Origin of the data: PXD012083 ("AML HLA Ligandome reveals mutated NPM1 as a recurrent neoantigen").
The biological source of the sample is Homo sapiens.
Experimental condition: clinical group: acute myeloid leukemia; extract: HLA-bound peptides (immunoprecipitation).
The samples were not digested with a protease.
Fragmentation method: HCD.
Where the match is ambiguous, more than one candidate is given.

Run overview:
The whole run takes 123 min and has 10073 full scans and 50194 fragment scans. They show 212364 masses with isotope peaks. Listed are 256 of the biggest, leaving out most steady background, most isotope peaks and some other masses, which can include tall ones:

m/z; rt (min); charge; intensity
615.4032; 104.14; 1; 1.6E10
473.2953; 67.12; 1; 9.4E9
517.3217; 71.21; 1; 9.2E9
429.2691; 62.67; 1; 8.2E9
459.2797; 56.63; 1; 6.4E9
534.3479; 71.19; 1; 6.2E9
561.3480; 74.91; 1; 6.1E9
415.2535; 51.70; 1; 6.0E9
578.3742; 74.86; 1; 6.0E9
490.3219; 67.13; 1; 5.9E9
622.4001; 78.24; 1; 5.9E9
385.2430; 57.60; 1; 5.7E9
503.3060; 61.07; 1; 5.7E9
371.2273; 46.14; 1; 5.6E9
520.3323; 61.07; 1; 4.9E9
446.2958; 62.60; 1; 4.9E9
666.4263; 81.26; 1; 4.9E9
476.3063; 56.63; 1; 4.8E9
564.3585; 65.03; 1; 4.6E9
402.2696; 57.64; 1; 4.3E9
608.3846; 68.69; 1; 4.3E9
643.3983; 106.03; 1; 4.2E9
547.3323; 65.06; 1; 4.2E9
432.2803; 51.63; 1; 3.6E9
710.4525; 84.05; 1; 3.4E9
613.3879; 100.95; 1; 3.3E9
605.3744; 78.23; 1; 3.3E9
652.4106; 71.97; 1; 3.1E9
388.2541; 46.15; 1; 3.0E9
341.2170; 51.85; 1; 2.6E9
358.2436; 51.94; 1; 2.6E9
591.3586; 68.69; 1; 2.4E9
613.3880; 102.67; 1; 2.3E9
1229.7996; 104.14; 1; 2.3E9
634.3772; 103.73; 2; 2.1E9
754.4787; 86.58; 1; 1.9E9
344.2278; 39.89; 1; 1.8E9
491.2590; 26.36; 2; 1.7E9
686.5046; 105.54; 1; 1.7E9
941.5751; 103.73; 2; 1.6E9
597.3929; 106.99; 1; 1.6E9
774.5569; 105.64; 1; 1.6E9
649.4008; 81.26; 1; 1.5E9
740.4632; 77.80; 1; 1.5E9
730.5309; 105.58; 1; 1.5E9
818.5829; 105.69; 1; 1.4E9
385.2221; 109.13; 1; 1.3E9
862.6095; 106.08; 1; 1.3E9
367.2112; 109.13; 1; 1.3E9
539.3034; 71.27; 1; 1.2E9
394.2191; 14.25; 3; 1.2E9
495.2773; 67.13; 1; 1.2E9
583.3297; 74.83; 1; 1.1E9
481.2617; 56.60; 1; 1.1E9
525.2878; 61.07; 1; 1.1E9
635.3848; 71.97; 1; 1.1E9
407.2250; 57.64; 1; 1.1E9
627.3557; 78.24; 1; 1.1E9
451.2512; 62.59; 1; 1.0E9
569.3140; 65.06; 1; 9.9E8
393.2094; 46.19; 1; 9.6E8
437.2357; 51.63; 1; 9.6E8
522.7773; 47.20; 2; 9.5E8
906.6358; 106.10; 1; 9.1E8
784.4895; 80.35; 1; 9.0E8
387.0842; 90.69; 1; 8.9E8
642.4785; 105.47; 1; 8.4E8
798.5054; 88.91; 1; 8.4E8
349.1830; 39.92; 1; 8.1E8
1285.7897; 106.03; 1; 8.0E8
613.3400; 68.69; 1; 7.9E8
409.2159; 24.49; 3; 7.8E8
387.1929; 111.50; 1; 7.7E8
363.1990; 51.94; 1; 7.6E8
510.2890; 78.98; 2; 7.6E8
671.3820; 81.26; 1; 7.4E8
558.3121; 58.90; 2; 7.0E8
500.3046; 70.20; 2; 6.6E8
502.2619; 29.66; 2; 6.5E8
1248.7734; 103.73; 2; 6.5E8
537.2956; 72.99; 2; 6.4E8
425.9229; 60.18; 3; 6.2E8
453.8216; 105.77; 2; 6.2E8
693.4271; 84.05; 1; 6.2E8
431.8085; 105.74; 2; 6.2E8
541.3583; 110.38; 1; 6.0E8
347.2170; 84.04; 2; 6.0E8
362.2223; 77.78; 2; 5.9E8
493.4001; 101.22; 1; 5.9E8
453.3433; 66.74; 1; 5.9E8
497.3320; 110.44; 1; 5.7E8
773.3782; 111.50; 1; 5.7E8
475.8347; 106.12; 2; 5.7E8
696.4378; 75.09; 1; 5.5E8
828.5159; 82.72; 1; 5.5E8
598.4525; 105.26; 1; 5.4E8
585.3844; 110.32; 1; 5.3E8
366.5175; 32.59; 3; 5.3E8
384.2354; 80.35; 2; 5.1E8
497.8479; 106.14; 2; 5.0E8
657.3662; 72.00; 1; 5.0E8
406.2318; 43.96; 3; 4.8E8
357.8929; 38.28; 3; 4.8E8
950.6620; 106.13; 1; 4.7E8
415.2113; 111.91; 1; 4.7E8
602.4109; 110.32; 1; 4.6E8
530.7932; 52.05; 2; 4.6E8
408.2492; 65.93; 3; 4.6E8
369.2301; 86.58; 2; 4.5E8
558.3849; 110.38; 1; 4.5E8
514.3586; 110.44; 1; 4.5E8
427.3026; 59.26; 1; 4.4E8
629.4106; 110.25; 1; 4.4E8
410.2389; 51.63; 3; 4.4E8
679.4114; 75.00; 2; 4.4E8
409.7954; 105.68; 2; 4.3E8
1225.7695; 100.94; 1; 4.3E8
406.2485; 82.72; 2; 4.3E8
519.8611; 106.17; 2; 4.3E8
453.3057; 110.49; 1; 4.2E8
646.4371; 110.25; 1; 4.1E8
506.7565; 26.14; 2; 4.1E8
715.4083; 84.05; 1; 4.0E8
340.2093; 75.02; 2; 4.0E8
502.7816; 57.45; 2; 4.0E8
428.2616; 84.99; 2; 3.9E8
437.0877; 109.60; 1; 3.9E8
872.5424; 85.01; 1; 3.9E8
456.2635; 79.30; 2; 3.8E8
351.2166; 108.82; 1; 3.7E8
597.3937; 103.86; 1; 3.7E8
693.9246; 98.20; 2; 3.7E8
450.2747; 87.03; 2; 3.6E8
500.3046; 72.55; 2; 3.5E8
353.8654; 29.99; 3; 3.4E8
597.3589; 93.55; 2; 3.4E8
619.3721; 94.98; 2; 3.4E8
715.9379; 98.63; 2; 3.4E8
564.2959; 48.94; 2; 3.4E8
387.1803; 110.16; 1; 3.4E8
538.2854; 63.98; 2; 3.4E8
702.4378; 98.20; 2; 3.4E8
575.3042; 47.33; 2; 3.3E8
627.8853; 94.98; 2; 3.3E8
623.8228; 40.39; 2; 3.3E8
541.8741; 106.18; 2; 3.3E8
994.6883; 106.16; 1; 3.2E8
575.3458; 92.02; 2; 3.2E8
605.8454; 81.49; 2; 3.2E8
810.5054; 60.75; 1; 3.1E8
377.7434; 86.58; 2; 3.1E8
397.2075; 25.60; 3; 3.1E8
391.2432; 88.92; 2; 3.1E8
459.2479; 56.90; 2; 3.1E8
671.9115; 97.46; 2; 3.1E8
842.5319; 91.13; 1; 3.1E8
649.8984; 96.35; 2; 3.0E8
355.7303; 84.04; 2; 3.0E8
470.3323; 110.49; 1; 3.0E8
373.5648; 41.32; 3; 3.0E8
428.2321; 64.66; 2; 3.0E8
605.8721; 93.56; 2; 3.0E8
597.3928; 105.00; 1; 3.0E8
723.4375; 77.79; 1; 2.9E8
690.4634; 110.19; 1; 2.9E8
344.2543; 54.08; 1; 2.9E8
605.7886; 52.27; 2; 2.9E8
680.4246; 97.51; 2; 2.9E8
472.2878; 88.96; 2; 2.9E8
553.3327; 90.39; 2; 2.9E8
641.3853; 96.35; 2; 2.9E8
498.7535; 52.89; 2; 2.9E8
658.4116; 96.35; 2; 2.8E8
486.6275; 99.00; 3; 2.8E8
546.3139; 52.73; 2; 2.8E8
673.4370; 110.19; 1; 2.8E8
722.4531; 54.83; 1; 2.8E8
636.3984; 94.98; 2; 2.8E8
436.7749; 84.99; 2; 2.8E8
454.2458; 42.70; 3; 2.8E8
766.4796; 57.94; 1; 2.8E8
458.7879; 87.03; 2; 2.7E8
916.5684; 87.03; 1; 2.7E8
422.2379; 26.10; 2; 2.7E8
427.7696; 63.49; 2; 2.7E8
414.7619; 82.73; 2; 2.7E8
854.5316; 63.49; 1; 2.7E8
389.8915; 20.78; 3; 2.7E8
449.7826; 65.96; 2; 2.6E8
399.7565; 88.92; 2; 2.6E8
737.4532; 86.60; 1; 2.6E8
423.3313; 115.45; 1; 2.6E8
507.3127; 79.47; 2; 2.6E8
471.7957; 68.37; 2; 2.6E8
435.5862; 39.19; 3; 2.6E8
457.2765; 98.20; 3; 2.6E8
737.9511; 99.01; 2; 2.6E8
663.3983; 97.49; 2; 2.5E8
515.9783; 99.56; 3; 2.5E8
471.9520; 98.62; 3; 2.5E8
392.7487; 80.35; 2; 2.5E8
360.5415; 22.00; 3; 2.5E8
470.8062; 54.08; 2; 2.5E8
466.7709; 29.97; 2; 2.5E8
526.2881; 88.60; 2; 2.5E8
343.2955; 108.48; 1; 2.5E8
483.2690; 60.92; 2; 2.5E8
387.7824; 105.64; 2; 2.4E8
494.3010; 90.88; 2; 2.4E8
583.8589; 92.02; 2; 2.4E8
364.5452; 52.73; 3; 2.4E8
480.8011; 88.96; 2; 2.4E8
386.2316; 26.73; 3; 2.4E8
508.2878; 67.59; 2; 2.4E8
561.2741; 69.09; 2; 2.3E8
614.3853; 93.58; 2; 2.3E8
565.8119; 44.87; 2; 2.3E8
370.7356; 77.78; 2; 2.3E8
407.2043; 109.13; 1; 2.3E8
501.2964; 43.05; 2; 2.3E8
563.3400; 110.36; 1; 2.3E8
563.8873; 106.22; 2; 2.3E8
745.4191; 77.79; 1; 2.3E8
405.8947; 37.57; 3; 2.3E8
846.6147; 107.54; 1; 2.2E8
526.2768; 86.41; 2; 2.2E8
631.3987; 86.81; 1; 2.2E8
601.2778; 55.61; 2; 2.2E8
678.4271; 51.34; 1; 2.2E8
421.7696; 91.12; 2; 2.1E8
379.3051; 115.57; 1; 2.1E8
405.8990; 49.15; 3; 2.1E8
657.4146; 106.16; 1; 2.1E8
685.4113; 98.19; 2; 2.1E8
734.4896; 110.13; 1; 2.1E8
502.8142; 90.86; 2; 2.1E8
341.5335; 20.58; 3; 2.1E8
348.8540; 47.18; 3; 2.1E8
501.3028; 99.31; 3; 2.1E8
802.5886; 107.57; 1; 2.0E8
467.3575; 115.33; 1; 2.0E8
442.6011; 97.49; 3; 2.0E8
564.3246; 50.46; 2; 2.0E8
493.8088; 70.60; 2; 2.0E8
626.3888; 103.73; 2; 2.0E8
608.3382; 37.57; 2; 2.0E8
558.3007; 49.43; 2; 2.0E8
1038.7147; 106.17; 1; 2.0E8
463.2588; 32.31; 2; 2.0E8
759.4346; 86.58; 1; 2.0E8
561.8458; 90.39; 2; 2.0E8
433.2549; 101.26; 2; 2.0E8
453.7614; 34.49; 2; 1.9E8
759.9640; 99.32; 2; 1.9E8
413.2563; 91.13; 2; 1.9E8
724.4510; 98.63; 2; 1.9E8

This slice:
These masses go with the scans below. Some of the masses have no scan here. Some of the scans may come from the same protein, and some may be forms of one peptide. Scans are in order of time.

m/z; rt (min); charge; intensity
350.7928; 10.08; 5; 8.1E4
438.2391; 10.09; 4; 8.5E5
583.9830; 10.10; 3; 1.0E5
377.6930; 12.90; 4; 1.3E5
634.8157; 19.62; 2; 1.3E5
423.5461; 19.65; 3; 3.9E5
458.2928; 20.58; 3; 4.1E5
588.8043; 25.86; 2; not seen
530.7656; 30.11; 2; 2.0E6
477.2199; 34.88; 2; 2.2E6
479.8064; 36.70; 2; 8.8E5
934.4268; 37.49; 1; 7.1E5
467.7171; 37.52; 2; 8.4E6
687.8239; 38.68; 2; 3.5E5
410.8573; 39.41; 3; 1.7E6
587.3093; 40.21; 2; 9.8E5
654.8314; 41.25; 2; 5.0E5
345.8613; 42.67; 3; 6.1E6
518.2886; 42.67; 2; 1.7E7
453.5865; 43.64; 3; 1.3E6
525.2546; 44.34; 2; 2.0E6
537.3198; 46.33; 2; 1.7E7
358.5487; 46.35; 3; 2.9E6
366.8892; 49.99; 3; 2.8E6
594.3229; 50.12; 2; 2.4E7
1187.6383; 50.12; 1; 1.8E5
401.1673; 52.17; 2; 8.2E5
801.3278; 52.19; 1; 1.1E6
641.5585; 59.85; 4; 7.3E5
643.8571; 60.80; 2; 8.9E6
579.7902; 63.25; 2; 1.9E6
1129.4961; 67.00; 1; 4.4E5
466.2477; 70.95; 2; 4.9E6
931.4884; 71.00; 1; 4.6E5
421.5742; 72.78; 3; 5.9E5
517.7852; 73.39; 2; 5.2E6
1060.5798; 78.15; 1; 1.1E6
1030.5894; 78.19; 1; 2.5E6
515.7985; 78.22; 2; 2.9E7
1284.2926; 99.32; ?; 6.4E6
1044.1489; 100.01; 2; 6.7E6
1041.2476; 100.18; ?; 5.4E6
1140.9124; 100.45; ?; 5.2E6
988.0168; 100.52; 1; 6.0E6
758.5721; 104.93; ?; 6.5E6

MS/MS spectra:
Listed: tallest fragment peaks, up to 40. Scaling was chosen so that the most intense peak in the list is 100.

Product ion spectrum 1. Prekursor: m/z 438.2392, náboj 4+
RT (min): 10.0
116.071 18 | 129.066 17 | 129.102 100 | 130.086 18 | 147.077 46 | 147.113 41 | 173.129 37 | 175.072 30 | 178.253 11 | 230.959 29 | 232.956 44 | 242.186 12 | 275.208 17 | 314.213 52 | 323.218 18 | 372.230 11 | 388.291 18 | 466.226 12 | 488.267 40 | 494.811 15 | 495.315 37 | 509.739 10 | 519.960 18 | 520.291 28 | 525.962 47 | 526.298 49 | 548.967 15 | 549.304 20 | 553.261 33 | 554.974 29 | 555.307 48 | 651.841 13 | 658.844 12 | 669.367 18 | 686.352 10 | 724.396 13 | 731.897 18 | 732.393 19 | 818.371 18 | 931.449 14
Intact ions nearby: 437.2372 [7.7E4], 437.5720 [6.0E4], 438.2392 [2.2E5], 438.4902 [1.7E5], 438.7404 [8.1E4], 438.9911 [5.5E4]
ID: SSISRKSEDDEKLKK
Confidence: confident
From: SAP domain-containing ribonucleoprotein (SARNP, P82979)
What each peak is: y1-H2O at 129.102, y1-NH3 at 130.086, a2 at 147.077, y1 at 147.113, b2 at 175.072, y2 at 275.208, y5-H2O++ at 314.213, y5++ at 323.218, y3 at 388.291, y12+++ at 488.267, y13+++ at 525.962, y13+++ M+1 at 526.298, b10++ at 553.261, y14+++ at 554.974, y14+++ M+1 at 555.307, y12++ at 731.897, y12++ M+1 at 732.393

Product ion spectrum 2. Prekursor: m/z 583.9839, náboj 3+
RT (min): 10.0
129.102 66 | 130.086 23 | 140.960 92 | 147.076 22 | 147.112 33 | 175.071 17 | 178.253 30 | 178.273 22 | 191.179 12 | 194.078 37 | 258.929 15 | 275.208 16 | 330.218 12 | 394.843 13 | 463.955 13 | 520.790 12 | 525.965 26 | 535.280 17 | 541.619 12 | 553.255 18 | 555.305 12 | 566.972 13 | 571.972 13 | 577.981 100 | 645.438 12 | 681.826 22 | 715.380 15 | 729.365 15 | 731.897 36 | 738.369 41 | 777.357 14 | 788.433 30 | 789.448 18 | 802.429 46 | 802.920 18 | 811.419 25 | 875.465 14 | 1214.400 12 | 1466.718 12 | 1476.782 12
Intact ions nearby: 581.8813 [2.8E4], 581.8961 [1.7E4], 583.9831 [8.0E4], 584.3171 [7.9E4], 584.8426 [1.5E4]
Same neutral mass as scan 1, in a different charge state and at about the same time. The peaks in common include scan 1's b2, b10++, y1, y2 and y12++.
ID: SSISRKSEDDEKLKK
Confidence: confident
From: SAP domain-containing ribonucleoprotein (SARNP, P82979)
What each peak is: y1-H2O at 129.102, y1-NH3 at 130.086, a2 at 147.076, y1 at 147.112, b2 at 175.071, y2 at 275.208, b10++ at 553.255, p-H2O+++ at 577.981, y5 at 645.438, b12++ at 681.826, b13-H2O++ at 729.365, y12++ at 731.897, b13++ at 738.369, y13++ at 788.433, b14++ at 802.429, b8 at 875.465

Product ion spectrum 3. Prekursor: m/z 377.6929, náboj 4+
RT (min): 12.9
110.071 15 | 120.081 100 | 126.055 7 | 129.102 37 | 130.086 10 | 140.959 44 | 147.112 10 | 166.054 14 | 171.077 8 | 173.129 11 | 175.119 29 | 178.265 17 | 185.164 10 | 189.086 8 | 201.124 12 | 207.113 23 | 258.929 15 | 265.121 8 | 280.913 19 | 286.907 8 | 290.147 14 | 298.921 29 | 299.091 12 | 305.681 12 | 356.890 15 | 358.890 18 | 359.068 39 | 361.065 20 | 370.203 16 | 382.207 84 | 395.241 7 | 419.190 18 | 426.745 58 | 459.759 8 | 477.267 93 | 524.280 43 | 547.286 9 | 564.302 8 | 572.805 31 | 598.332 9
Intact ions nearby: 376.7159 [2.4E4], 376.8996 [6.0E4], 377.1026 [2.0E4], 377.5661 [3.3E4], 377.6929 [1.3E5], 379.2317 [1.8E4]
ID: ESFPERSKKEDR
Confidence: confident
From: Thyroid hormone receptor-associated protein 3 (THRAP3, Q9Y2W1)
What each peak is: imm(F) at 120.081, y1 at 175.119, a2 at 189.086, y9++++ at 286.907, y2 at 290.147, y9+++ at 382.207, y3 at 419.190, y7++ at 459.759, y8++ at 524.280, y4 at 547.286, y9-NH3++ at 564.302, y9++ at 572.805, int PERSK at 598.332

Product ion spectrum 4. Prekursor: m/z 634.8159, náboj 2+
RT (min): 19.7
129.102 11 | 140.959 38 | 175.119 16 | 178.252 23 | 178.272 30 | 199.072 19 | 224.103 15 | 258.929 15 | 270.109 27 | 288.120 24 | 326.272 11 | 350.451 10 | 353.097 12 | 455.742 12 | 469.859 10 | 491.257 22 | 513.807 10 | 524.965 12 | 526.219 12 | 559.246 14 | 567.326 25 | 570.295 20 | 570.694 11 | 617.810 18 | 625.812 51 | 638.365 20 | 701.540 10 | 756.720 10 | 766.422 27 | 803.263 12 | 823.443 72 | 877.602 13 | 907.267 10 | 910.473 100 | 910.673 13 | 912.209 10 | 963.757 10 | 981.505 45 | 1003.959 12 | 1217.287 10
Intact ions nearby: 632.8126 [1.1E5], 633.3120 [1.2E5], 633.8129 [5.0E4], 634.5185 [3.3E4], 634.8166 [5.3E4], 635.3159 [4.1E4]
ID: ESAASGGAAYTKR
Confidence: confident
From: Thyroid hormone receptor-associated protein 3 (THRAP3, Q9Y2W1)
What each peak is: y1 at 175.119, b2-H2O at 199.072, b3-H2O at 270.109, b3 at 288.120, y9++ at 455.742, y10++ at 491.257, y4 at 567.326, y12++ at 570.295, p-H2O++ at 625.812, y5 at 638.365, y7 at 766.422, y8 at 823.443, y9 at 910.473, y10 at 981.505

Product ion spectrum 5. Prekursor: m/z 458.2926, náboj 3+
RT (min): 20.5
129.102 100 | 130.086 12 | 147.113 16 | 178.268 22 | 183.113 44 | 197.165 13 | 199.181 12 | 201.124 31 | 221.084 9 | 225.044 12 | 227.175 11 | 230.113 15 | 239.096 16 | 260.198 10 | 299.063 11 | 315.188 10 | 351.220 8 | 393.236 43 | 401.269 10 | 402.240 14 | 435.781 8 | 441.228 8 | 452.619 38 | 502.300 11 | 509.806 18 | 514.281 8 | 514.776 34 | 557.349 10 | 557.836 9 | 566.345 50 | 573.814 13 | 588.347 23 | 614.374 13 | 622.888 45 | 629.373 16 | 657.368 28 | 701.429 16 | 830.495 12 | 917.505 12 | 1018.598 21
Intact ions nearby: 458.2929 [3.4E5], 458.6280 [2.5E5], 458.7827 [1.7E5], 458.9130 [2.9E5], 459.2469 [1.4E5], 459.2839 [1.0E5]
ID: KLLSTSAKRIQK
Confidence: probable
From: Ubiquitin-conjugating enzyme E2 E1 (UBE2E1, P51965)
What each peak is: y1-H2O at 129.102, y1-NH3 at 130.086, y1 at 147.113, b7++ at 351.220, p-NH3+++ at 452.619, y9++ at 509.806, y10-H2O++ at 557.349, y10-NH3++ at 557.836, y10++ at 566.345, y11-NH3++ at 614.374, y11++ at 622.888, b7 at 701.429, y9 at 1018.598

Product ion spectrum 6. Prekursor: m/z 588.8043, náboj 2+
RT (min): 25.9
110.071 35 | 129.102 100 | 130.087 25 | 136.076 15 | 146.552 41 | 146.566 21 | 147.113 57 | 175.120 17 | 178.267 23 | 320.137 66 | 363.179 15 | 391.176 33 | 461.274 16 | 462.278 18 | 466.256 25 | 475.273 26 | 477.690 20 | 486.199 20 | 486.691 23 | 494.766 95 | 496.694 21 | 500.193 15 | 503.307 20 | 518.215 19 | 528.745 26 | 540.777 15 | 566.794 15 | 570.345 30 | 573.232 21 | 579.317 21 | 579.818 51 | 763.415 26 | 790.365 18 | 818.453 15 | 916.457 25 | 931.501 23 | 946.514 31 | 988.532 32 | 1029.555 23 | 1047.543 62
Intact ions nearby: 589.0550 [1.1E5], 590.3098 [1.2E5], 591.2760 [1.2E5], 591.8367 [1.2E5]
ID: STGPASNKWTK
Confidence: probable
From: DENN domain-containing protein 5A (DENND5A, Q6IQ26)
What each peak is: y1-H2O at 129.102, y1-NH3 at 130.087, y1 at 147.113, b8-H2O++ at 363.179, y8++ at 466.256, y9++ at 494.766, y6 at 763.415, y8 at 931.501, y9 at 988.532

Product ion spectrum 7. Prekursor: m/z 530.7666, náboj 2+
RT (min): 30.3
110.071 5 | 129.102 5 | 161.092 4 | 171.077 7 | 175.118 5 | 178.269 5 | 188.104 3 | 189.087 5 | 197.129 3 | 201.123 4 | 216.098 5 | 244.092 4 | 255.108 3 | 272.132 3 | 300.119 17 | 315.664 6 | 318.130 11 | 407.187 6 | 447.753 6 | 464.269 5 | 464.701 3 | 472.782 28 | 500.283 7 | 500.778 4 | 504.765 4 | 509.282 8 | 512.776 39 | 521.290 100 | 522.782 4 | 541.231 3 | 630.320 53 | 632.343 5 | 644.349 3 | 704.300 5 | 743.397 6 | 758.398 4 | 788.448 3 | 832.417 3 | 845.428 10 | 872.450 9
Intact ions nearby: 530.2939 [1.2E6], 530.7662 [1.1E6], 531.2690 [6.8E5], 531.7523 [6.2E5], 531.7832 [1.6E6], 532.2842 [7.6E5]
ID: TSEIPQTER
Confidence: probable
From: SAP domain-containing ribonucleoprotein (SARNP, P82979)
What each peak is: a2 at 161.092, b2-H2O at 171.077, y1 at 175.118, b2 at 189.087, b3-H2O at 300.119, y5++ at 315.664, b3 at 318.130, y5 at 630.320, y6 at 743.397, y7 at 872.450

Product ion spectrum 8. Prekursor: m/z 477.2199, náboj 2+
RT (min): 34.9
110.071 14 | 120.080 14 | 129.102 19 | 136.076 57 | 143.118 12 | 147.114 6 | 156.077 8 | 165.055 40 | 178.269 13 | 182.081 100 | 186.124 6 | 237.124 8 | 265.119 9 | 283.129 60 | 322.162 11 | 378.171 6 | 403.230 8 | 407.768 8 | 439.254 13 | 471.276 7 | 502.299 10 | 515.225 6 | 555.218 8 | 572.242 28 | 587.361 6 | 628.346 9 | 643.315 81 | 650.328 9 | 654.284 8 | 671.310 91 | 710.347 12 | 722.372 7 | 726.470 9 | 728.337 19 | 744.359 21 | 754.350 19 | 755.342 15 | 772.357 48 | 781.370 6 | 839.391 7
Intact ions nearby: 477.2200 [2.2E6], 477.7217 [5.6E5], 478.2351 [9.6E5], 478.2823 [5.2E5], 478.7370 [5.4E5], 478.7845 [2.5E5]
ID: NERDGVTY
Confidence: confident
From: Serine incorporator 1 (SERINC1, Q9NRX5)
What each peak is: imm(Y) at 136.076, y1 at 182.081, y2-H2O at 265.119, y2 at 283.129, b7-NH3++ at 378.171, b4 at 515.225, b5-NH3 at 555.218, b5 at 572.242, a6 at 643.315, b6-NH3 at 654.284, b6 at 671.310, y6 at 710.347, a7 at 744.359, b7-H2O at 754.350, b7 at 772.357, y7 at 839.391

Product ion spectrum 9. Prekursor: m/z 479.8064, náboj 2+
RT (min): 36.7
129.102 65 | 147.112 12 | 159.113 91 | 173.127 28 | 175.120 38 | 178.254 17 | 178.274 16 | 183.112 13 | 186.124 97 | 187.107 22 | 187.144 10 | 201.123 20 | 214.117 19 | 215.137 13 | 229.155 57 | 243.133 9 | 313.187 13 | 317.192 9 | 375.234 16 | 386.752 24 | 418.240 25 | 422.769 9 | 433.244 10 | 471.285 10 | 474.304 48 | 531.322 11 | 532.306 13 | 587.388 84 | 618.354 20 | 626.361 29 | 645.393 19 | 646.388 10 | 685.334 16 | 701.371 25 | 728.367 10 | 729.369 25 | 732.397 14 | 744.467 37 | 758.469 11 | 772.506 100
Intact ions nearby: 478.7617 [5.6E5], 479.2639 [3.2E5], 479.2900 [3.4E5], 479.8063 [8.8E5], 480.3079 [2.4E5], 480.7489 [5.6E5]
ID: SVGKLVTVR
Confidence: confident
From: DNA replication licensing factor MCM7 (MCM7, P33993)
What each peak is: a2 at 159.113, y1 at 175.120, b2 at 187.107, y3 at 375.234, y7++ at 386.752, p-NH3++ at 471.285, y4 at 474.304, y5 at 587.388, y7 at 772.506

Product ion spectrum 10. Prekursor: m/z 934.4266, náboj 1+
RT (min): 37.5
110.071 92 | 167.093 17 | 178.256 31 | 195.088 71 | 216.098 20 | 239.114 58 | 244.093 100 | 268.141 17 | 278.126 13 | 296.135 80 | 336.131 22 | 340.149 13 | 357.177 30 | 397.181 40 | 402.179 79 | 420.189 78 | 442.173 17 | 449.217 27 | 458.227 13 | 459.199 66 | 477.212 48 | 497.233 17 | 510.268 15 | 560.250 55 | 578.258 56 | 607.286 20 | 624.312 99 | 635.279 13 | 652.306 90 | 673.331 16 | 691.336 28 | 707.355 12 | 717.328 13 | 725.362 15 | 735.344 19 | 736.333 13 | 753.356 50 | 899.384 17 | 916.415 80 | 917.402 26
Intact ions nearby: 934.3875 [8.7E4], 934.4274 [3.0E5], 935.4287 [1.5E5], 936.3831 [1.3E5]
ID: NEITGHTY
Confidence: confident
From: DENN domain-containing protein 5A (DENND5A, Q6IQ26) (or a close relative)
What each peak is: imm(H) at 110.071, int GH-CO at 167.093, int GH at 195.088, a2 at 216.098, int HT at 239.114, b2 at 244.093, int TGH-H2O at 278.126, int TGH at 296.135, b3 at 357.177, int TGHT at 397.181, y3-H2O at 402.179, y3 at 420.189, b4 at 458.227, y4-H2O at 459.199, y4 at 477.212, b5-H2O at 497.233, y5-H2O at 560.250, y5 at 578.258, a6 at 624.312, b6-NH3 at 635.279, b6 at 652.306, y6-H2O at 673.331, y6 at 691.336, a7 at 725.362, b7-H2O at 735.344, b7-NH3 at 736.333, b7 at 753.356, p-H2O at 916.415, p-NH3 at 917.402

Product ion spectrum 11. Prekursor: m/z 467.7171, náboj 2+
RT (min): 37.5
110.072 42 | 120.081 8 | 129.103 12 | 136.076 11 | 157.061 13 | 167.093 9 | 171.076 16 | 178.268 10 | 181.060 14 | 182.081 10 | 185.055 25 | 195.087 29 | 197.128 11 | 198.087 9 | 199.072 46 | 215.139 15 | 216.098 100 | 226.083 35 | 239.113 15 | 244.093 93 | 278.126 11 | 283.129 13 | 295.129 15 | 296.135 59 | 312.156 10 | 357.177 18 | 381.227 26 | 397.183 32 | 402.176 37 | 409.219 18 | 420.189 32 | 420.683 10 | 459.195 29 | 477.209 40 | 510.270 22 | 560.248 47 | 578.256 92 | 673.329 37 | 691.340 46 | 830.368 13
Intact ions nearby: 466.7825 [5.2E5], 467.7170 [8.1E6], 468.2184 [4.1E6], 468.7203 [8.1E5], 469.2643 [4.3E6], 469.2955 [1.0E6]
The same neutral mass as scan 10, in a different charge state and at about the same time. The peaks in common include that scan's b2, b3, y3, y4, y5 and y6.
ID: NEITGHTY
Confidence: confident
From: DENN domain-containing protein 5A (DENND5A, Q6IQ26) (or a close relative)
What each peak is: imm(H) at 110.072, imm(Y) at 136.076, int GH-CO at 167.093, y1 at 182.081, int GH at 195.087, int IT-H2O at 197.128, int IT at 215.139, a2 at 216.098, b2-H2O at 226.083, int HT at 239.113, b2 at 244.093, int TGH-H2O at 278.126, y2 at 283.129, int TGH at 296.135, b3 at 357.177, int TGHT at 397.183, y3-H2O at 402.176, int ITGH at 409.219, y3 at 420.189, y4-H2O at 459.195, y4 at 477.209, y5-H2O at 560.248, y5 at 578.256, y6-H2O at 673.329, y6 at 691.340

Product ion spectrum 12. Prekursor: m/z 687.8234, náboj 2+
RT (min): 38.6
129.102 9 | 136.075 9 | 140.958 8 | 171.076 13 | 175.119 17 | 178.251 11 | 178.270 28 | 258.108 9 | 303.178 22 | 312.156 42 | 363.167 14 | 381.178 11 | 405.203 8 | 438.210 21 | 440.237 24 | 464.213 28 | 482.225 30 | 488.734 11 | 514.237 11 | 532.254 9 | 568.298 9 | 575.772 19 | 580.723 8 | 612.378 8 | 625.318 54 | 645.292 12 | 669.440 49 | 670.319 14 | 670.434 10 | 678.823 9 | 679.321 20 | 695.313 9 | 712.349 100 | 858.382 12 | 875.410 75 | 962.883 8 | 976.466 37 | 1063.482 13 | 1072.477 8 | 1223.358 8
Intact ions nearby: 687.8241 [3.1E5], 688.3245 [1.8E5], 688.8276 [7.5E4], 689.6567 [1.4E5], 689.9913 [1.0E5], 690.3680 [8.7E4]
ID: (-17.03)-QLSSTYSGQHQR
Confidence: confident
From: Integrator complex subunit 5 (INTS5, Q6P9B9)
What each peak is: imm(Y) at 136.075, y1 at 175.119, y2 at 303.178, b3 at 312.156, b4-H2O at 381.178, y7++ at 438.210, y3 at 440.237, b5-H2O at 482.225, y8++ at 488.734, y9++ at 532.254, y4 at 568.298, y10++ at 575.772, y5 at 625.318, b6-H2O at 645.292, p-H2O++ at 678.823, y6 at 712.349, y7-NH3 at 858.382, y7 at 875.410, y8 at 976.466, b10 at 1072.477

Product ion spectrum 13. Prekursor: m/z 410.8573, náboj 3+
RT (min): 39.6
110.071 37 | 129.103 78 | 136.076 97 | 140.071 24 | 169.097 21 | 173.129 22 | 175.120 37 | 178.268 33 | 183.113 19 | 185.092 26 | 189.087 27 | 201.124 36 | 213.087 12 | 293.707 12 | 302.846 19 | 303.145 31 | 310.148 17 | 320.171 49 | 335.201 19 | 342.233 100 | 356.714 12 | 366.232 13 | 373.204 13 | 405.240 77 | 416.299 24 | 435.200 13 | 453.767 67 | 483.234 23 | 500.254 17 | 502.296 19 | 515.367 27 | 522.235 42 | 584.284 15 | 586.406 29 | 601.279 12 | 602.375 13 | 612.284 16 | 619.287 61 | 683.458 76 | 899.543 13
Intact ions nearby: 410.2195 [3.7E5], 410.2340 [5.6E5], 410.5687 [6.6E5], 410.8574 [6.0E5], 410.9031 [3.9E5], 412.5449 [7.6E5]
ID: YRYEPSREM
Confidence: probable
From: Serine incorporator 1 (SERINC1, Q9NRX5)
What each peak is: imm(Y) at 136.076, b2-NH3 at 303.145, y5++ at 310.148, b2 at 320.171, y3 at 435.200, b3 at 483.234, y4 at 522.235, a4 at 584.284, y5-H2O at 601.279, b4 at 612.284, y5 at 619.287

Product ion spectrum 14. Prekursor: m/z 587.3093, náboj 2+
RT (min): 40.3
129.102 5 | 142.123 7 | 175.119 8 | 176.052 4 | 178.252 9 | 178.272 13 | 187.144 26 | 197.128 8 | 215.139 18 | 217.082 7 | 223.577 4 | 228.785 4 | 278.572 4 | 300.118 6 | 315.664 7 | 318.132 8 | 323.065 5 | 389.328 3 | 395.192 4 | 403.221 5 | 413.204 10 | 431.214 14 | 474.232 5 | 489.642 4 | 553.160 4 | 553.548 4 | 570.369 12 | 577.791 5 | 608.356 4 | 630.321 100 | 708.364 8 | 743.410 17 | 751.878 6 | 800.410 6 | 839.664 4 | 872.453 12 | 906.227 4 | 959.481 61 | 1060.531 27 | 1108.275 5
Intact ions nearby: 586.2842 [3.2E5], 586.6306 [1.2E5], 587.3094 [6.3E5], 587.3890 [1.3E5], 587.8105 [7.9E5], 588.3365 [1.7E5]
Compared with scan 7, the neutral mass is about 113.09 Da heavier. Shared peaks include scan 7's y1, y5, y5++, y6 and y7. Shifted by that mass: scan 7's b3 to 431.214 (b4 here).
ID: ITSEIPQTER
Confidence: confident
From: SAP domain-containing ribonucleoprotein (SARNP, P82979)
What each peak is: y1 at 175.119, a2 at 187.144, b2-H2O at 197.128, b2 at 215.139, int SE at 217.082, int TSE-H2O at 300.118, y5++ at 315.664, int TSE at 318.132, a4 at 403.221, b4-H2O at 413.204, b4 at 431.214, y5 at 630.321, y6 at 743.410, y7 at 872.453, y8 at 959.481, y9 at 1060.531

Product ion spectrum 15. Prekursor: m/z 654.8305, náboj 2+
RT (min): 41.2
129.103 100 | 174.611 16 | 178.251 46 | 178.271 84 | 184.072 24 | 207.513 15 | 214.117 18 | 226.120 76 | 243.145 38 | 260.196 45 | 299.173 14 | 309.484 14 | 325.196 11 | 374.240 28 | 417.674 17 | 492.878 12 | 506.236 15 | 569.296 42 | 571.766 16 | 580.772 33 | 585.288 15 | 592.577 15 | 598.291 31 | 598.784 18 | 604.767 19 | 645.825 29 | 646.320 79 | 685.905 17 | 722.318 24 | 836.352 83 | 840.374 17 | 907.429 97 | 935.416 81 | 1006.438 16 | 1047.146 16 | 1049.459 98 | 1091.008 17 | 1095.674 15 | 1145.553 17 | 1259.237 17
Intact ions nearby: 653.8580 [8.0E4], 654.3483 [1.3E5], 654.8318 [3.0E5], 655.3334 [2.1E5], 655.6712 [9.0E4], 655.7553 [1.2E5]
ID: DRYASENVNKL
Confidence: probable
From: Ras-related protein Rab-1A (RAB1A, P62820) (or a close relative)
What each peak is: y2 at 260.196, y3 at 374.240, b4 at 506.236, b10-NH3++ at 580.772, p-H2O++ at 645.825, p-NH3++ at 646.320, b6 at 722.318, b7 at 836.352, a8 at 907.429, b8 at 935.416, b9 at 1049.459

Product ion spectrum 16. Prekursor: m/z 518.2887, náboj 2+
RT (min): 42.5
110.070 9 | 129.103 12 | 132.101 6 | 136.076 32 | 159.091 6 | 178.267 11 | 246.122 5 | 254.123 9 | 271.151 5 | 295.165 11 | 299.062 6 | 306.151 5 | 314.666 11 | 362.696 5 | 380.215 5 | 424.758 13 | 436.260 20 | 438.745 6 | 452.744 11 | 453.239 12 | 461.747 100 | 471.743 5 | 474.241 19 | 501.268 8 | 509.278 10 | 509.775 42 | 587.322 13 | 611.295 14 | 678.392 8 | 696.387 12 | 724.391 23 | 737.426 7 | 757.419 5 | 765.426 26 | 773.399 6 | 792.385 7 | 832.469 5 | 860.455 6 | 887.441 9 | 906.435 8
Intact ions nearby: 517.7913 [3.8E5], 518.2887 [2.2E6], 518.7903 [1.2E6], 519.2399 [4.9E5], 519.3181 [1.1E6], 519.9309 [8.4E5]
ID: NRSGGRLYL
Confidence: confident
From: DNA replication licensing factor MCM7 (MCM7, P33993)
What each peak is: y1 at 132.101, imm(Y) at 136.076, b2-NH3 at 254.123, b2 at 271.151, y2 at 295.165, b6-NH3++ at 306.151, b6++ at 314.666, b7-NH3++ at 362.696, b8++ at 452.744, p-H2O++ at 509.278, p-NH3++ at 509.775, b6-NH3 at 611.295, y6 at 678.392, b7-NH3 at 724.391, y7 at 765.426, b8-NH3 at 887.441

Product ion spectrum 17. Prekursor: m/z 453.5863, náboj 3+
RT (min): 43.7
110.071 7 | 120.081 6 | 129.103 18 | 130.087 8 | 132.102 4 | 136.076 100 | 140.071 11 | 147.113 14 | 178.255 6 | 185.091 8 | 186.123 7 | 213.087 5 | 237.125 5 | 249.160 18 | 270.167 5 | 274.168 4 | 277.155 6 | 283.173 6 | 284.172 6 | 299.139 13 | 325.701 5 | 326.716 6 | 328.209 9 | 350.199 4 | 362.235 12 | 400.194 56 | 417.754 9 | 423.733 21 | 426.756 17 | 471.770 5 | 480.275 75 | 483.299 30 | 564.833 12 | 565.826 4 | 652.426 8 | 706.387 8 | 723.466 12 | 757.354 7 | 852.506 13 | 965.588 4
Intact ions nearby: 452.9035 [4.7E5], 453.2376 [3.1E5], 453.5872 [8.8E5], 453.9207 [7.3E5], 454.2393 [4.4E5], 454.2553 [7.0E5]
ID: ETYLEAHRIVK
Confidence: confident
From: DNA replication licensing factor MCM7 (MCM7, P33993)
What each peak is: imm(H) at 110.071, y1-H2O at 129.103, y1-NH3 at 130.087, imm(Y) at 136.076, y1 at 147.113, b2-H2O at 213.087, int YL-CO at 249.160, int YL at 277.155, y5++ at 326.716, y6++ at 362.235, y7-H2O++ at 417.754, y7++ at 426.756, y8++ at 483.299, y9++ at 564.833, y5 at 652.426, y6 at 723.466, y7 at 852.506, y8 at 965.588

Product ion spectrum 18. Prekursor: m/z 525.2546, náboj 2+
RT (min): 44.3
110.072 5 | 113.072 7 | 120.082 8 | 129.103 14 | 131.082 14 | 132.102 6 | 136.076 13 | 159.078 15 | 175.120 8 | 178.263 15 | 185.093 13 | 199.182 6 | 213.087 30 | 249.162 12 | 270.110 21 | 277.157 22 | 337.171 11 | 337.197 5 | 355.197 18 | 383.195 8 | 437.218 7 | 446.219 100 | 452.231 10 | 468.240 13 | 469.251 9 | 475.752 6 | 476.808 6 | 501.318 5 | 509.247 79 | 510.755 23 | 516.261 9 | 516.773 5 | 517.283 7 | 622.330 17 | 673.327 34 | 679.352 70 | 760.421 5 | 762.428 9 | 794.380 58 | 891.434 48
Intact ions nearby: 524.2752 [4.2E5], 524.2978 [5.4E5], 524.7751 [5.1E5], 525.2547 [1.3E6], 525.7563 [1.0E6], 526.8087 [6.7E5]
ID: GTPDGLGGYGR
Confidence: confident
From: Heterogeneous nuclear ribonucleoprotein H3 (HNRNPH3, P31942)
What each peak is: a2 at 131.082, imm(Y) at 136.076, b2 at 159.078, y1 at 175.120, int PD-CO at 185.093, int PD at 213.087, int PDG at 270.110, int PDGL at 383.195, y9-H2O++ at 437.218, y9++ at 446.219, y4 at 452.231, y5 at 509.247, y6 at 622.330, y7 at 679.352, y8 at 794.380, y9 at 891.434

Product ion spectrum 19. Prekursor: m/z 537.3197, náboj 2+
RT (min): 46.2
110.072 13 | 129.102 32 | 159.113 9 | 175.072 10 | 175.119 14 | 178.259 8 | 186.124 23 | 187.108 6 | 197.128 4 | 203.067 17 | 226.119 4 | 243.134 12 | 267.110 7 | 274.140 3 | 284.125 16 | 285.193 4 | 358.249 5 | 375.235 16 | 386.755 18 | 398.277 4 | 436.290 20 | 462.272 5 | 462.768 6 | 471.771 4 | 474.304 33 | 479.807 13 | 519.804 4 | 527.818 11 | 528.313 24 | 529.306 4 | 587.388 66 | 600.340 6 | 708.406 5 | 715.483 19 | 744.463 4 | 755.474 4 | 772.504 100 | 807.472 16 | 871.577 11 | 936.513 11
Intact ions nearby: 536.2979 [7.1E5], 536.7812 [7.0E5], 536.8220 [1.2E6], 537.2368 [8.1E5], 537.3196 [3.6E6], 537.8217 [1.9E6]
Against scan 9, the neutral mass is about 115.03 Da heavier. Shared peaks include that scan's y1, y3, y4, y5, y7 and y7++.
ID: DSVGKLVTVR
Confidence: confident
From: DNA replication licensing factor MCM7 (MCM7, P33993)
What each peak is: int SV-CO at 159.113, a2 at 175.072, y1 at 175.119, int GK at 186.124, int SV at 187.108, b2 at 203.067, a3 at 274.140, b3-H2O at 284.125, y5-H2O++ at 285.193, y6++ at 358.249, y3 at 375.235, y7++ at 386.755, int VGKL at 398.277, y8++ at 436.290, y4 at 474.304, y9++ at 479.807, p-H2O++ at 528.313, y5 at 587.388, b6 at 600.340, y6 at 715.483, y7-NH3 at 755.474, y7 at 772.504, y8 at 871.577

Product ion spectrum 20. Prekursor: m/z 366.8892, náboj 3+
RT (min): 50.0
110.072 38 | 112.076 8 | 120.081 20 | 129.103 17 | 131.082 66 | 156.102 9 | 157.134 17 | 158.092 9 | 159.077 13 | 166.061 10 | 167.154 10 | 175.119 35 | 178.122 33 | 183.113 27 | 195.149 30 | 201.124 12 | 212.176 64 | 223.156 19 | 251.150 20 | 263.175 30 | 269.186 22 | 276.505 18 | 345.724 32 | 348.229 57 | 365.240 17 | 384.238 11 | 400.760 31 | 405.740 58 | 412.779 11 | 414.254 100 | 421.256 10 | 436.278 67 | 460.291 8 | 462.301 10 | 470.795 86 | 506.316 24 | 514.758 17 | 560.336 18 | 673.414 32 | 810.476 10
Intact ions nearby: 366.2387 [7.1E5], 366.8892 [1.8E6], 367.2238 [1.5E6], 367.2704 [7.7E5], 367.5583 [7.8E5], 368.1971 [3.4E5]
ID: SAIHIRVFR
Confidence: confident
From: Ribonuclease P protein subunit p20 (POP7, O75817)
What each peak is: imm(H) at 110.072, imm(F) at 120.081, a2 at 131.082, y1-NH3 at 158.092, b2 at 159.077, y1 at 175.119, int IH-CO at 223.156, int IH at 251.150, y6+++ at 276.505, y5++ at 345.724, y6-NH3++ at 405.740, y6++ at 414.254, y3 at 421.256, y7++ at 470.795, y8++ at 506.316, y4-NH3 at 560.336, y5-NH3 at 673.414, y6-NH3 at 810.476

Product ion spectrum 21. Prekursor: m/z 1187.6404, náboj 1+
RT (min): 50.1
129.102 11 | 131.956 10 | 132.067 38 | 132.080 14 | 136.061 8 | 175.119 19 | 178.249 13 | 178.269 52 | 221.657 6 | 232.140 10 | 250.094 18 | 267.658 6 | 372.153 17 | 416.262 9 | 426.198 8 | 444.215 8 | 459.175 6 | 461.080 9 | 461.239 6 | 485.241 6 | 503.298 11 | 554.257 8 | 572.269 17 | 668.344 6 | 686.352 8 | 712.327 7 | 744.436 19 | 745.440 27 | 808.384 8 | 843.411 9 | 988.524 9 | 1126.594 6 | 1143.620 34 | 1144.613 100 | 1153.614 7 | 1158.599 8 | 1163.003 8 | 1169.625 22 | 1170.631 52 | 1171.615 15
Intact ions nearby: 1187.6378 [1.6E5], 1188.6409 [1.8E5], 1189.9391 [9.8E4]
ID: TVGGEQISAIGR
Confidence: confident
From: D-aminoacyl-tRNA deacylase 1 (DTD1, Q8TEA8)
What each peak is: y1 at 175.119, y2 at 232.140, int GGEQ at 372.153, y4 at 416.262, b5 at 444.215, y5 at 503.298, b6-H2O at 554.257, b6 at 572.269, y7 at 744.436, b9 at 843.411, p-H2O at 1169.625, p-NH3 at 1170.631

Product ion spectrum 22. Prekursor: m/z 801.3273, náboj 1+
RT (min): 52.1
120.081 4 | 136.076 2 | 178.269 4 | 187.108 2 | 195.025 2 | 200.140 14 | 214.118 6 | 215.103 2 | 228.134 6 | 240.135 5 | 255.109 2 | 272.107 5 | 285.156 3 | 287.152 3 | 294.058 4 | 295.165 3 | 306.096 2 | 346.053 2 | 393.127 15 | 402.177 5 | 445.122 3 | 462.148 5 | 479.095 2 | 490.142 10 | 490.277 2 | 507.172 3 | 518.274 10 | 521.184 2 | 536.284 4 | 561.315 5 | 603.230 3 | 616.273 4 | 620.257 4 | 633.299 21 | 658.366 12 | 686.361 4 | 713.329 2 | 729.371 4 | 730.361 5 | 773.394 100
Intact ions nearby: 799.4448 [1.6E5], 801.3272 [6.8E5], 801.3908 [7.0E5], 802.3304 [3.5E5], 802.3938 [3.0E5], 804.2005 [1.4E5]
ID: ASCMGGLY
Confidence: probable
From: Solute carrier family 12 member 8 (SLC12A8, A0AV02)
What each peak is: imm(Y) at 136.076, y2 at 295.165, b4 at 393.127, b6 at 507.172, b7 at 620.257

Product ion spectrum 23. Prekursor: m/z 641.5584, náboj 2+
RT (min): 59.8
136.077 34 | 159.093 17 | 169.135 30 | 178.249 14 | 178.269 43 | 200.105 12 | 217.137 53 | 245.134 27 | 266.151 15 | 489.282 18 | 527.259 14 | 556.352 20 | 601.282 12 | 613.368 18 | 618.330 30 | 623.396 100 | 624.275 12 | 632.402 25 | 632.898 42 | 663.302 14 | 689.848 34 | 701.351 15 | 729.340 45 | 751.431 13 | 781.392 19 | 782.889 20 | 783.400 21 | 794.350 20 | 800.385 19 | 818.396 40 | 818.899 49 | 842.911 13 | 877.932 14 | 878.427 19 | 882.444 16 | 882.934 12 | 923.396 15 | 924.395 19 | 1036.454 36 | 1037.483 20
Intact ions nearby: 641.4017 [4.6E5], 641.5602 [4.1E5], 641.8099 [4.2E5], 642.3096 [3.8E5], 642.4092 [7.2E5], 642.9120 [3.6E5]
ID: no peptide assigned

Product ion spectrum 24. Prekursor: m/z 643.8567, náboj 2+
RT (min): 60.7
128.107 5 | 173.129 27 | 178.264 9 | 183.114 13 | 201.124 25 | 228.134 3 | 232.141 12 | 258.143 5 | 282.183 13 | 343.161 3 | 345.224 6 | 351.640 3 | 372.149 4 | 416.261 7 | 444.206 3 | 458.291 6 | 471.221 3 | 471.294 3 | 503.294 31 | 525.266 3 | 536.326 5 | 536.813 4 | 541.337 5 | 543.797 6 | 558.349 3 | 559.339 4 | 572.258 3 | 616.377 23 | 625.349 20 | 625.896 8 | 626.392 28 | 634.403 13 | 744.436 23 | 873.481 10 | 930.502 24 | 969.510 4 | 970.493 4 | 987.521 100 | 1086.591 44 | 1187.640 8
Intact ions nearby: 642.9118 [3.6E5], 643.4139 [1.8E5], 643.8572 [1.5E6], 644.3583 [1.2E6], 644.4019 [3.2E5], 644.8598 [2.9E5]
Relative to scan 21, this peptide measures about 99.07 Da heavier. Recurring here: that scan's y2, y4, y5 and y7.
ID: VTVGGEQISAIGR
Confidence: confident
From: D-aminoacyl-tRNA deacylase 1 (DTD1, Q8TEA8)
What each peak is: a2 at 173.129, b2-H2O at 183.114, b2 at 201.124, y2 at 232.141, int TVG at 258.143, b3-H2O at 282.183, int VGGE at 343.161, y3 at 345.224, int GGEQ at 372.149, y4 at 416.261, y5 at 503.294, b6-H2O at 525.266, y11++ at 543.797, y6 at 616.377, y7 at 744.436, y8 at 873.481, y9 at 930.502, y10-H2O at 969.510, y10-NH3 at 970.493, y10 at 987.521, y11 at 1086.591, y12 at 1187.640

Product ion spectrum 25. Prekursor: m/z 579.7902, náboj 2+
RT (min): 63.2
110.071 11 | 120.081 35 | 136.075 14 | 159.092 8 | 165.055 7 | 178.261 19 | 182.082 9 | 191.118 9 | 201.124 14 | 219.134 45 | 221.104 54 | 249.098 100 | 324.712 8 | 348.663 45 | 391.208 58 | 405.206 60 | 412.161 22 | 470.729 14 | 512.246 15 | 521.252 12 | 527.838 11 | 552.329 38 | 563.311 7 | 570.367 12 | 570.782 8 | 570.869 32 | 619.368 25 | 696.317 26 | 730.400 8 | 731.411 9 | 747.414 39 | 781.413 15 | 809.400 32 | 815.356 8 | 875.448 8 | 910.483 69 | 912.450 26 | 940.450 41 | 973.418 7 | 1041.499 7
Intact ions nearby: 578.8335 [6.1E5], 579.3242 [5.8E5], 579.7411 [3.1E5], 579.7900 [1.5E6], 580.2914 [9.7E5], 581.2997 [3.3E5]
ID: (-17.03)-QHYQRLMTV
Confidence: confident
From: DENN domain-containing protein 5A (DENND5A, Q6IQ26)
What each peak is: imm(H) at 110.071, imm(Y) at 136.075, y2-H2O at 201.124, y2 at 219.134, a2 at 221.104, b2 at 249.098, b5++ at 348.663, b6++ at 405.206, b3 at 412.161, b7++ at 470.729, b8-H2O++ at 512.246, b8++ at 521.252, p-H2O++ at 570.782, y5 at 619.368, b5 at 696.317, y6-NH3 at 730.400, y6 at 747.414, a6 at 781.413, b6 at 809.400, y7 at 910.483, a7 at 912.450, b7 at 940.450, b8 at 1041.499

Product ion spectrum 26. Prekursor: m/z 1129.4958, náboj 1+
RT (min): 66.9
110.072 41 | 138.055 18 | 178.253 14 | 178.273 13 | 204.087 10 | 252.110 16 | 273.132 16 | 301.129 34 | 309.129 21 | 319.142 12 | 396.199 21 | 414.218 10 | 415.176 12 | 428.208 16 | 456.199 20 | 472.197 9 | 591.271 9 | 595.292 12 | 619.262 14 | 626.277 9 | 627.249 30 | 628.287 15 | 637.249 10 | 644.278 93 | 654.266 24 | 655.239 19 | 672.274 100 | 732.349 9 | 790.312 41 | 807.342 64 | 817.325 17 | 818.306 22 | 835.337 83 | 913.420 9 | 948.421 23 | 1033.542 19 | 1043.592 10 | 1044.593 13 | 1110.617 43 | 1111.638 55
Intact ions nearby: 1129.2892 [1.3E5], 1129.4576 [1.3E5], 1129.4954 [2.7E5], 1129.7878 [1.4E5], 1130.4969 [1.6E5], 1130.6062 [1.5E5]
ID: SEFGNHYLY
Confidence: confident
From: Splicing factor 3B subunit 3 (SF3B3, Q15393)
What each peak is: imm(H) at 110.072, int GNH at 309.129, int FGN at 319.142, int FGNH at 456.199, int GNHY at 472.197, y4 at 595.292, a6 at 644.278, b6-H2O at 654.266, b6 at 672.274, a7 at 807.342, b7-H2O at 817.325, b7-NH3 at 818.306, b7 at 835.337, y7 at 913.420, b8 at 948.421

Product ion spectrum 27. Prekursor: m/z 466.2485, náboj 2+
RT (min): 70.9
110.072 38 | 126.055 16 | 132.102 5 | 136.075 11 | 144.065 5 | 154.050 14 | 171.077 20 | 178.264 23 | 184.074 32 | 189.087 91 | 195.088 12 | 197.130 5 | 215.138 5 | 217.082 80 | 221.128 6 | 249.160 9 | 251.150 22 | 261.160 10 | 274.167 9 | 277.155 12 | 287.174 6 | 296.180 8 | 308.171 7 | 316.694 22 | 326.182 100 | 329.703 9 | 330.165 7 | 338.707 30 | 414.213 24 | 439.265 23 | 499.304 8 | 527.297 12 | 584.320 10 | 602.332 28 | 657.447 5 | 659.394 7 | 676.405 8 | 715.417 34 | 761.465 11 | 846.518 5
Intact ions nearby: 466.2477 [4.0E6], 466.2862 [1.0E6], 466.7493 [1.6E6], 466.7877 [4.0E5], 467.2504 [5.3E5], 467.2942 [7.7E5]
ID: SEIYIHGL
Confidence: confident
From: Ribonuclease P protein subunit p20 (POP7, O75817)
What each peak is: imm(H) at 110.072, y1 at 132.102, imm(Y) at 136.075, a2 at 189.087, int HG at 195.088, b2 at 217.082, int IY-CO at 249.160, int IH at 251.150, int IY at 277.155, y3-H2O at 308.171, y3 at 326.182, b3 at 330.165, int YIH at 414.213, y4 at 439.265, int IYIH at 527.297, y5 at 602.332, y6 at 715.417

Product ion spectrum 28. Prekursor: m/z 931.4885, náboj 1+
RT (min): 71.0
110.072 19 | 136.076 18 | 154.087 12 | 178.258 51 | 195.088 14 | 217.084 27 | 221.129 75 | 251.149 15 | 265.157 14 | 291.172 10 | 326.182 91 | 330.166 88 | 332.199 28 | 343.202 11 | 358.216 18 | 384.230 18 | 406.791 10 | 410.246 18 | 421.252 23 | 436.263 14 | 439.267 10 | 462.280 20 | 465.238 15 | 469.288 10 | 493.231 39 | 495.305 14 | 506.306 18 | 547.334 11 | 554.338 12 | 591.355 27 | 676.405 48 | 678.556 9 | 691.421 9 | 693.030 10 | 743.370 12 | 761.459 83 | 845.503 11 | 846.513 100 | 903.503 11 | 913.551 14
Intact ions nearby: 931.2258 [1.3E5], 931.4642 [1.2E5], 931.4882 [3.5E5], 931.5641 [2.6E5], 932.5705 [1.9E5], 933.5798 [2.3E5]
Same neutral mass as scan 27, in a different charge state and at about the same time. Shared peaks include scan 27's b2, b3, y3 and y4.
ID: SEIYIHGL
Confidence: probable
From: Ribonuclease P protein subunit p20 (POP7, O75817)
What each peak is: imm(H) at 110.072, imm(Y) at 136.076, b2 at 217.084, y3 at 326.182, b3 at 330.166, y4 at 439.267, a4 at 465.238, b4 at 493.231, b6 at 743.370

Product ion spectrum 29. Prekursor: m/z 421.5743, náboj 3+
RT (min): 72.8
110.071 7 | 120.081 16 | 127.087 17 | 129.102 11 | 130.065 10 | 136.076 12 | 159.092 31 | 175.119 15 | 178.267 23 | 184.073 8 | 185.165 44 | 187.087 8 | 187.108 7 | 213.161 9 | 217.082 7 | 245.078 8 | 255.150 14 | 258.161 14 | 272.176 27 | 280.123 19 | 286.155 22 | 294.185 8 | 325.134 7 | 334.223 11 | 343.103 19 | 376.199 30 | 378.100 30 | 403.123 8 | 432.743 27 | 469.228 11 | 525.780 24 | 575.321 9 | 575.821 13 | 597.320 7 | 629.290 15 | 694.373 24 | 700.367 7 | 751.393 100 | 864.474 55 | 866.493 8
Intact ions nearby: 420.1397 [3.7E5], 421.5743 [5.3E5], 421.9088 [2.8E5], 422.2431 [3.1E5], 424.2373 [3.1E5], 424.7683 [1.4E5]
ID: IVWLGPKYMR
Confidence: confident
From: Very long chain fatty acid elongase 5 (ELOVL5, Q9NYP7)
What each peak is: imm(Y) at 136.076, imm(W) at 159.092, y1 at 175.119, a2 at 185.165, b2 at 213.161, int VW-CO at 258.161, int VW at 286.155, y6++ at 376.199, y7++ at 432.743, y3 at 469.228, y8++ at 525.780, y9++ at 575.321, y4 at 597.320, y5 at 694.373, y6 at 751.393, y7 at 864.474

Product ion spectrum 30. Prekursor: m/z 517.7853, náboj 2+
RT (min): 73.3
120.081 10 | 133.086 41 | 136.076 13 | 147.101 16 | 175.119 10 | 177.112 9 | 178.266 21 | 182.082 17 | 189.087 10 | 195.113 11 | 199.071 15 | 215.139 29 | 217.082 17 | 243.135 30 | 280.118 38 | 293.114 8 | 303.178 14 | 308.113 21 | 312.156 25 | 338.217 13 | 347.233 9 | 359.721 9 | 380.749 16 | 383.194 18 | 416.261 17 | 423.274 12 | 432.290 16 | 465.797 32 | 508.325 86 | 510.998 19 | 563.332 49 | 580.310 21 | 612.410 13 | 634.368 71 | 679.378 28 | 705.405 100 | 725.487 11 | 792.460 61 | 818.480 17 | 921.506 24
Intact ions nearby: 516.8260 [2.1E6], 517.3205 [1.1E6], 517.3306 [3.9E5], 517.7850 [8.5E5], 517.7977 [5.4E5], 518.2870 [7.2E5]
ID: ESIAAFIQR
Confidence: confident
From: Large proline-rich protein BAG6 (BAG6, P46379)
What each peak is: imm(F) at 120.081, y1 at 175.119, a2 at 189.087, b2-H2O at 199.071, b2 at 217.082, y2 at 303.178, b3-H2O at 312.156, b4-H2O at 383.194, y3 at 416.261, y4 at 563.332, y5 at 634.368, y6 at 705.405

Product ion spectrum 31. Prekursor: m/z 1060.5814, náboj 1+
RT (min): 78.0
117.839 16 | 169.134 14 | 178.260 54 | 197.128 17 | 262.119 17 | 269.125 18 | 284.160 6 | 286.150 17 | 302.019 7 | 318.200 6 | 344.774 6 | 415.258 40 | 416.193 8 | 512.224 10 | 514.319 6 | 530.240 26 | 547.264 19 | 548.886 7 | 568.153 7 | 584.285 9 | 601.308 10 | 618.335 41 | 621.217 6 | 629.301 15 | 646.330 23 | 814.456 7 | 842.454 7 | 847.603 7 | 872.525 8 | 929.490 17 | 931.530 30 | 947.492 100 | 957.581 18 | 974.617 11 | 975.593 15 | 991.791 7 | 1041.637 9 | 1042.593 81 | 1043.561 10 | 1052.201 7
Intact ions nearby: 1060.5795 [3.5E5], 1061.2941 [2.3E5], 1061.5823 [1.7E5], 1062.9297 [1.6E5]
ID: ERFNVPVSL
Confidence: confident
From: SAP domain-containing ribonucleoprotein (SARNP, P82979)
What each peak is: int PVS at 284.160, b2 at 286.150, y3 at 318.200, y4 at 415.258, y5 at 514.319, b4-NH3 at 530.240, b4 at 547.264, a5 at 618.335, b5-NH3 at 629.301, b5 at 646.330, a7 at 814.456, b7 at 842.454, b8 at 929.490, y8 at 931.530, p-NH3 at 1043.561

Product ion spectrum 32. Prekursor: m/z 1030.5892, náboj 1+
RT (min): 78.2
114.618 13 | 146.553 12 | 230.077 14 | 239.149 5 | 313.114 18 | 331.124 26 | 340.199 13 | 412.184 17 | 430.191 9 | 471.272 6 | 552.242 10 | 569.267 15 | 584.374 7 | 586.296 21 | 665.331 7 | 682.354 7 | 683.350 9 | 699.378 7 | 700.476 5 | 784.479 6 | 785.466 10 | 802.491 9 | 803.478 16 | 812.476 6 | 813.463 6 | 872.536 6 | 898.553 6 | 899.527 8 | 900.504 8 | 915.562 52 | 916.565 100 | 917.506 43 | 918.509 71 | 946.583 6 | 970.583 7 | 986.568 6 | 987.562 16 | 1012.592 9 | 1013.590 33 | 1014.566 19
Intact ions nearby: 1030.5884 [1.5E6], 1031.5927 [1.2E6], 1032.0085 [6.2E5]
ID: DNTVRIISL
Confidence: confident
From: Splicing factor 3B subunit 3 (SF3B3, Q15393)
What each peak is: b2 at 230.077, b3 at 331.124, b4-H2O at 412.184, b4 at 430.191, b5-NH3 at 569.267, y5-NH3 at 584.374, b5 at 586.296, b6-NH3 at 682.354, b6 at 699.378, y6 at 700.476, y8 at 915.562, p-H2O at 1012.592

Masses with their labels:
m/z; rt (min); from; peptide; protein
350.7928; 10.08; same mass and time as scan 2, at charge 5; SSISRKSEDDEKLKK; SARNP
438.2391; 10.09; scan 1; SSISRKSEDDEKLKK; SARNP
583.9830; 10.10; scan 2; SSISRKSEDDEKLKK; SARNP
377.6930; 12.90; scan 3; ESFPERSKKEDR; THRAP3
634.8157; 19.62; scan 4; ESAASGGAAYTKR; THRAP3
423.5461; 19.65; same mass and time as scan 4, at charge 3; ESAASGGAAYTKR; THRAP3
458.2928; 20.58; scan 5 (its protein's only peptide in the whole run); KLLSTSAKRIQK; UBE2E1 (rests on one peptide)
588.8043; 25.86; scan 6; STGPASNKWTK; DENND5A
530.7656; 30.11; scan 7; TSEIPQTER; SARNP
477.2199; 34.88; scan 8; NERDGVTY; SERINC1
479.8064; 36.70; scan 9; SVGKLVTVR; MCM7
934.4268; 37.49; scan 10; NEITGHTY; DENND5A (or a close relative)
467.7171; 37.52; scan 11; NEITGHTY; DENND5A (or a close relative)
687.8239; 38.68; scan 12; (-17.03)-QLSSTYSGQHQR; INTS5
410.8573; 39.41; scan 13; YRYEPSREM; SERINC1
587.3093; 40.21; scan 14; ITSEIPQTER; SARNP
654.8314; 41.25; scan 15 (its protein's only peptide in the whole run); DRYASENVNKL; RAB1A (or a close relative) (rests on one peptide)
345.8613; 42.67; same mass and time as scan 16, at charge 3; NRSGGRLYL; MCM7
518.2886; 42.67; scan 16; NRSGGRLYL; MCM7
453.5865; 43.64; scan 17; ETYLEAHRIVK; MCM7
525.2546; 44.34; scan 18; GTPDGLGGYGR; HNRNPH3
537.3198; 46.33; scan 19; DSVGKLVTVR; MCM7
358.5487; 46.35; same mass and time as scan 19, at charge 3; DSVGKLVTVR; MCM7
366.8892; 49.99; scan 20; SAIHIRVFR; POP7
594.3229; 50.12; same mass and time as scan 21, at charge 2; TVGGEQISAIGR; DTD1
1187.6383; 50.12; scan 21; TVGGEQISAIGR; DTD1
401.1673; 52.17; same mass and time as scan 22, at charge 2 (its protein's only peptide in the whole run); ASCMGGLY; SLC12A8 (rests on one peptide)
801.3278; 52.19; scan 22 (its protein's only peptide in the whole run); ASCMGGLY; SLC12A8 (rests on one peptide)
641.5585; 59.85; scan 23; unknown; -
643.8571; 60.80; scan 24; VTVGGEQISAIGR; DTD1
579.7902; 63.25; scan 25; (-17.03)-QHYQRLMTV; DENND5A
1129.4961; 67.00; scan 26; SEFGNHYLY; SF3B3
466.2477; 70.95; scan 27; SEIYIHGL; POP7
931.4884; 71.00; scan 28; SEIYIHGL; POP7
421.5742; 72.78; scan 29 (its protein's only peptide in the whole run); IVWLGPKYMR; ELOVL5 (rests on one peptide)
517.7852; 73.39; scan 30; ESIAAFIQR; BAG6
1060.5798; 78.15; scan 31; ERFNVPVSL; SARNP
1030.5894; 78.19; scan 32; DNTVRIISL; SF3B3
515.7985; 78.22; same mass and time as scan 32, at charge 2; DNTVRIISL; SF3B3
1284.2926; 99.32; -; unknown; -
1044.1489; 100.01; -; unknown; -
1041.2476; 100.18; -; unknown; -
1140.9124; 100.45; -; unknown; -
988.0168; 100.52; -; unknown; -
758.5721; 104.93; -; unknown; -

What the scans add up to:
- Scans 1, 2, 7, 14 and 31: 4 peptides of SAP domain-containing ribonucleoprotein (SARNP, P82979). These scans cover residues 93-102, 108-116 and 162-176 of its 210 residues.
- Scans 3 and 4: 2 peptides of Thyroid hormone receptor-associated protein 3 (THRAP3, Q9Y2W1). These scans cover residues 335-347 and 493-504 of its 955 residues.
- Scans 6, 10, 11 and 25: 3 peptides of DENN domain-containing protein 5A (DENND5A, Q6IQ26). These scans cover residues 316-324, 679-689 and 1033-1040 of its 1287 residues. 1 of the peptides could also come from a close relative.
- Scans 8 and 13: 2 peptides of Serine incorporator 1 (SERINC1, Q9NRX5). These scans cover residues 377-384 and 408-416 of its 453 residues.
- Scans 9, 16, 17 and 19: 4 peptides of DNA replication licensing factor MCM7 (MCM7, P33993). These scans cover residues 155-164, 214-222 and 295-305 of its 719 residues.
- Scans 20, 27 and 28: 2 peptides of Ribonuclease P protein subunit p20 (POP7, O75817). These scans cover residues 67-74 and 128-136 of its 140 residues.
- Scans 21 and 24: 2 peptides of D-aminoacyl-tRNA deacylase 1 (DTD1, Q8TEA8). These scans cover residues 13-25 of its 209 residues.
- Scans 26 and 32: 2 peptides of Splicing factor 3B subunit 3 (SF3B3, Q15393). These scans cover residues 351-359 and 611-619 of its 1217 residues.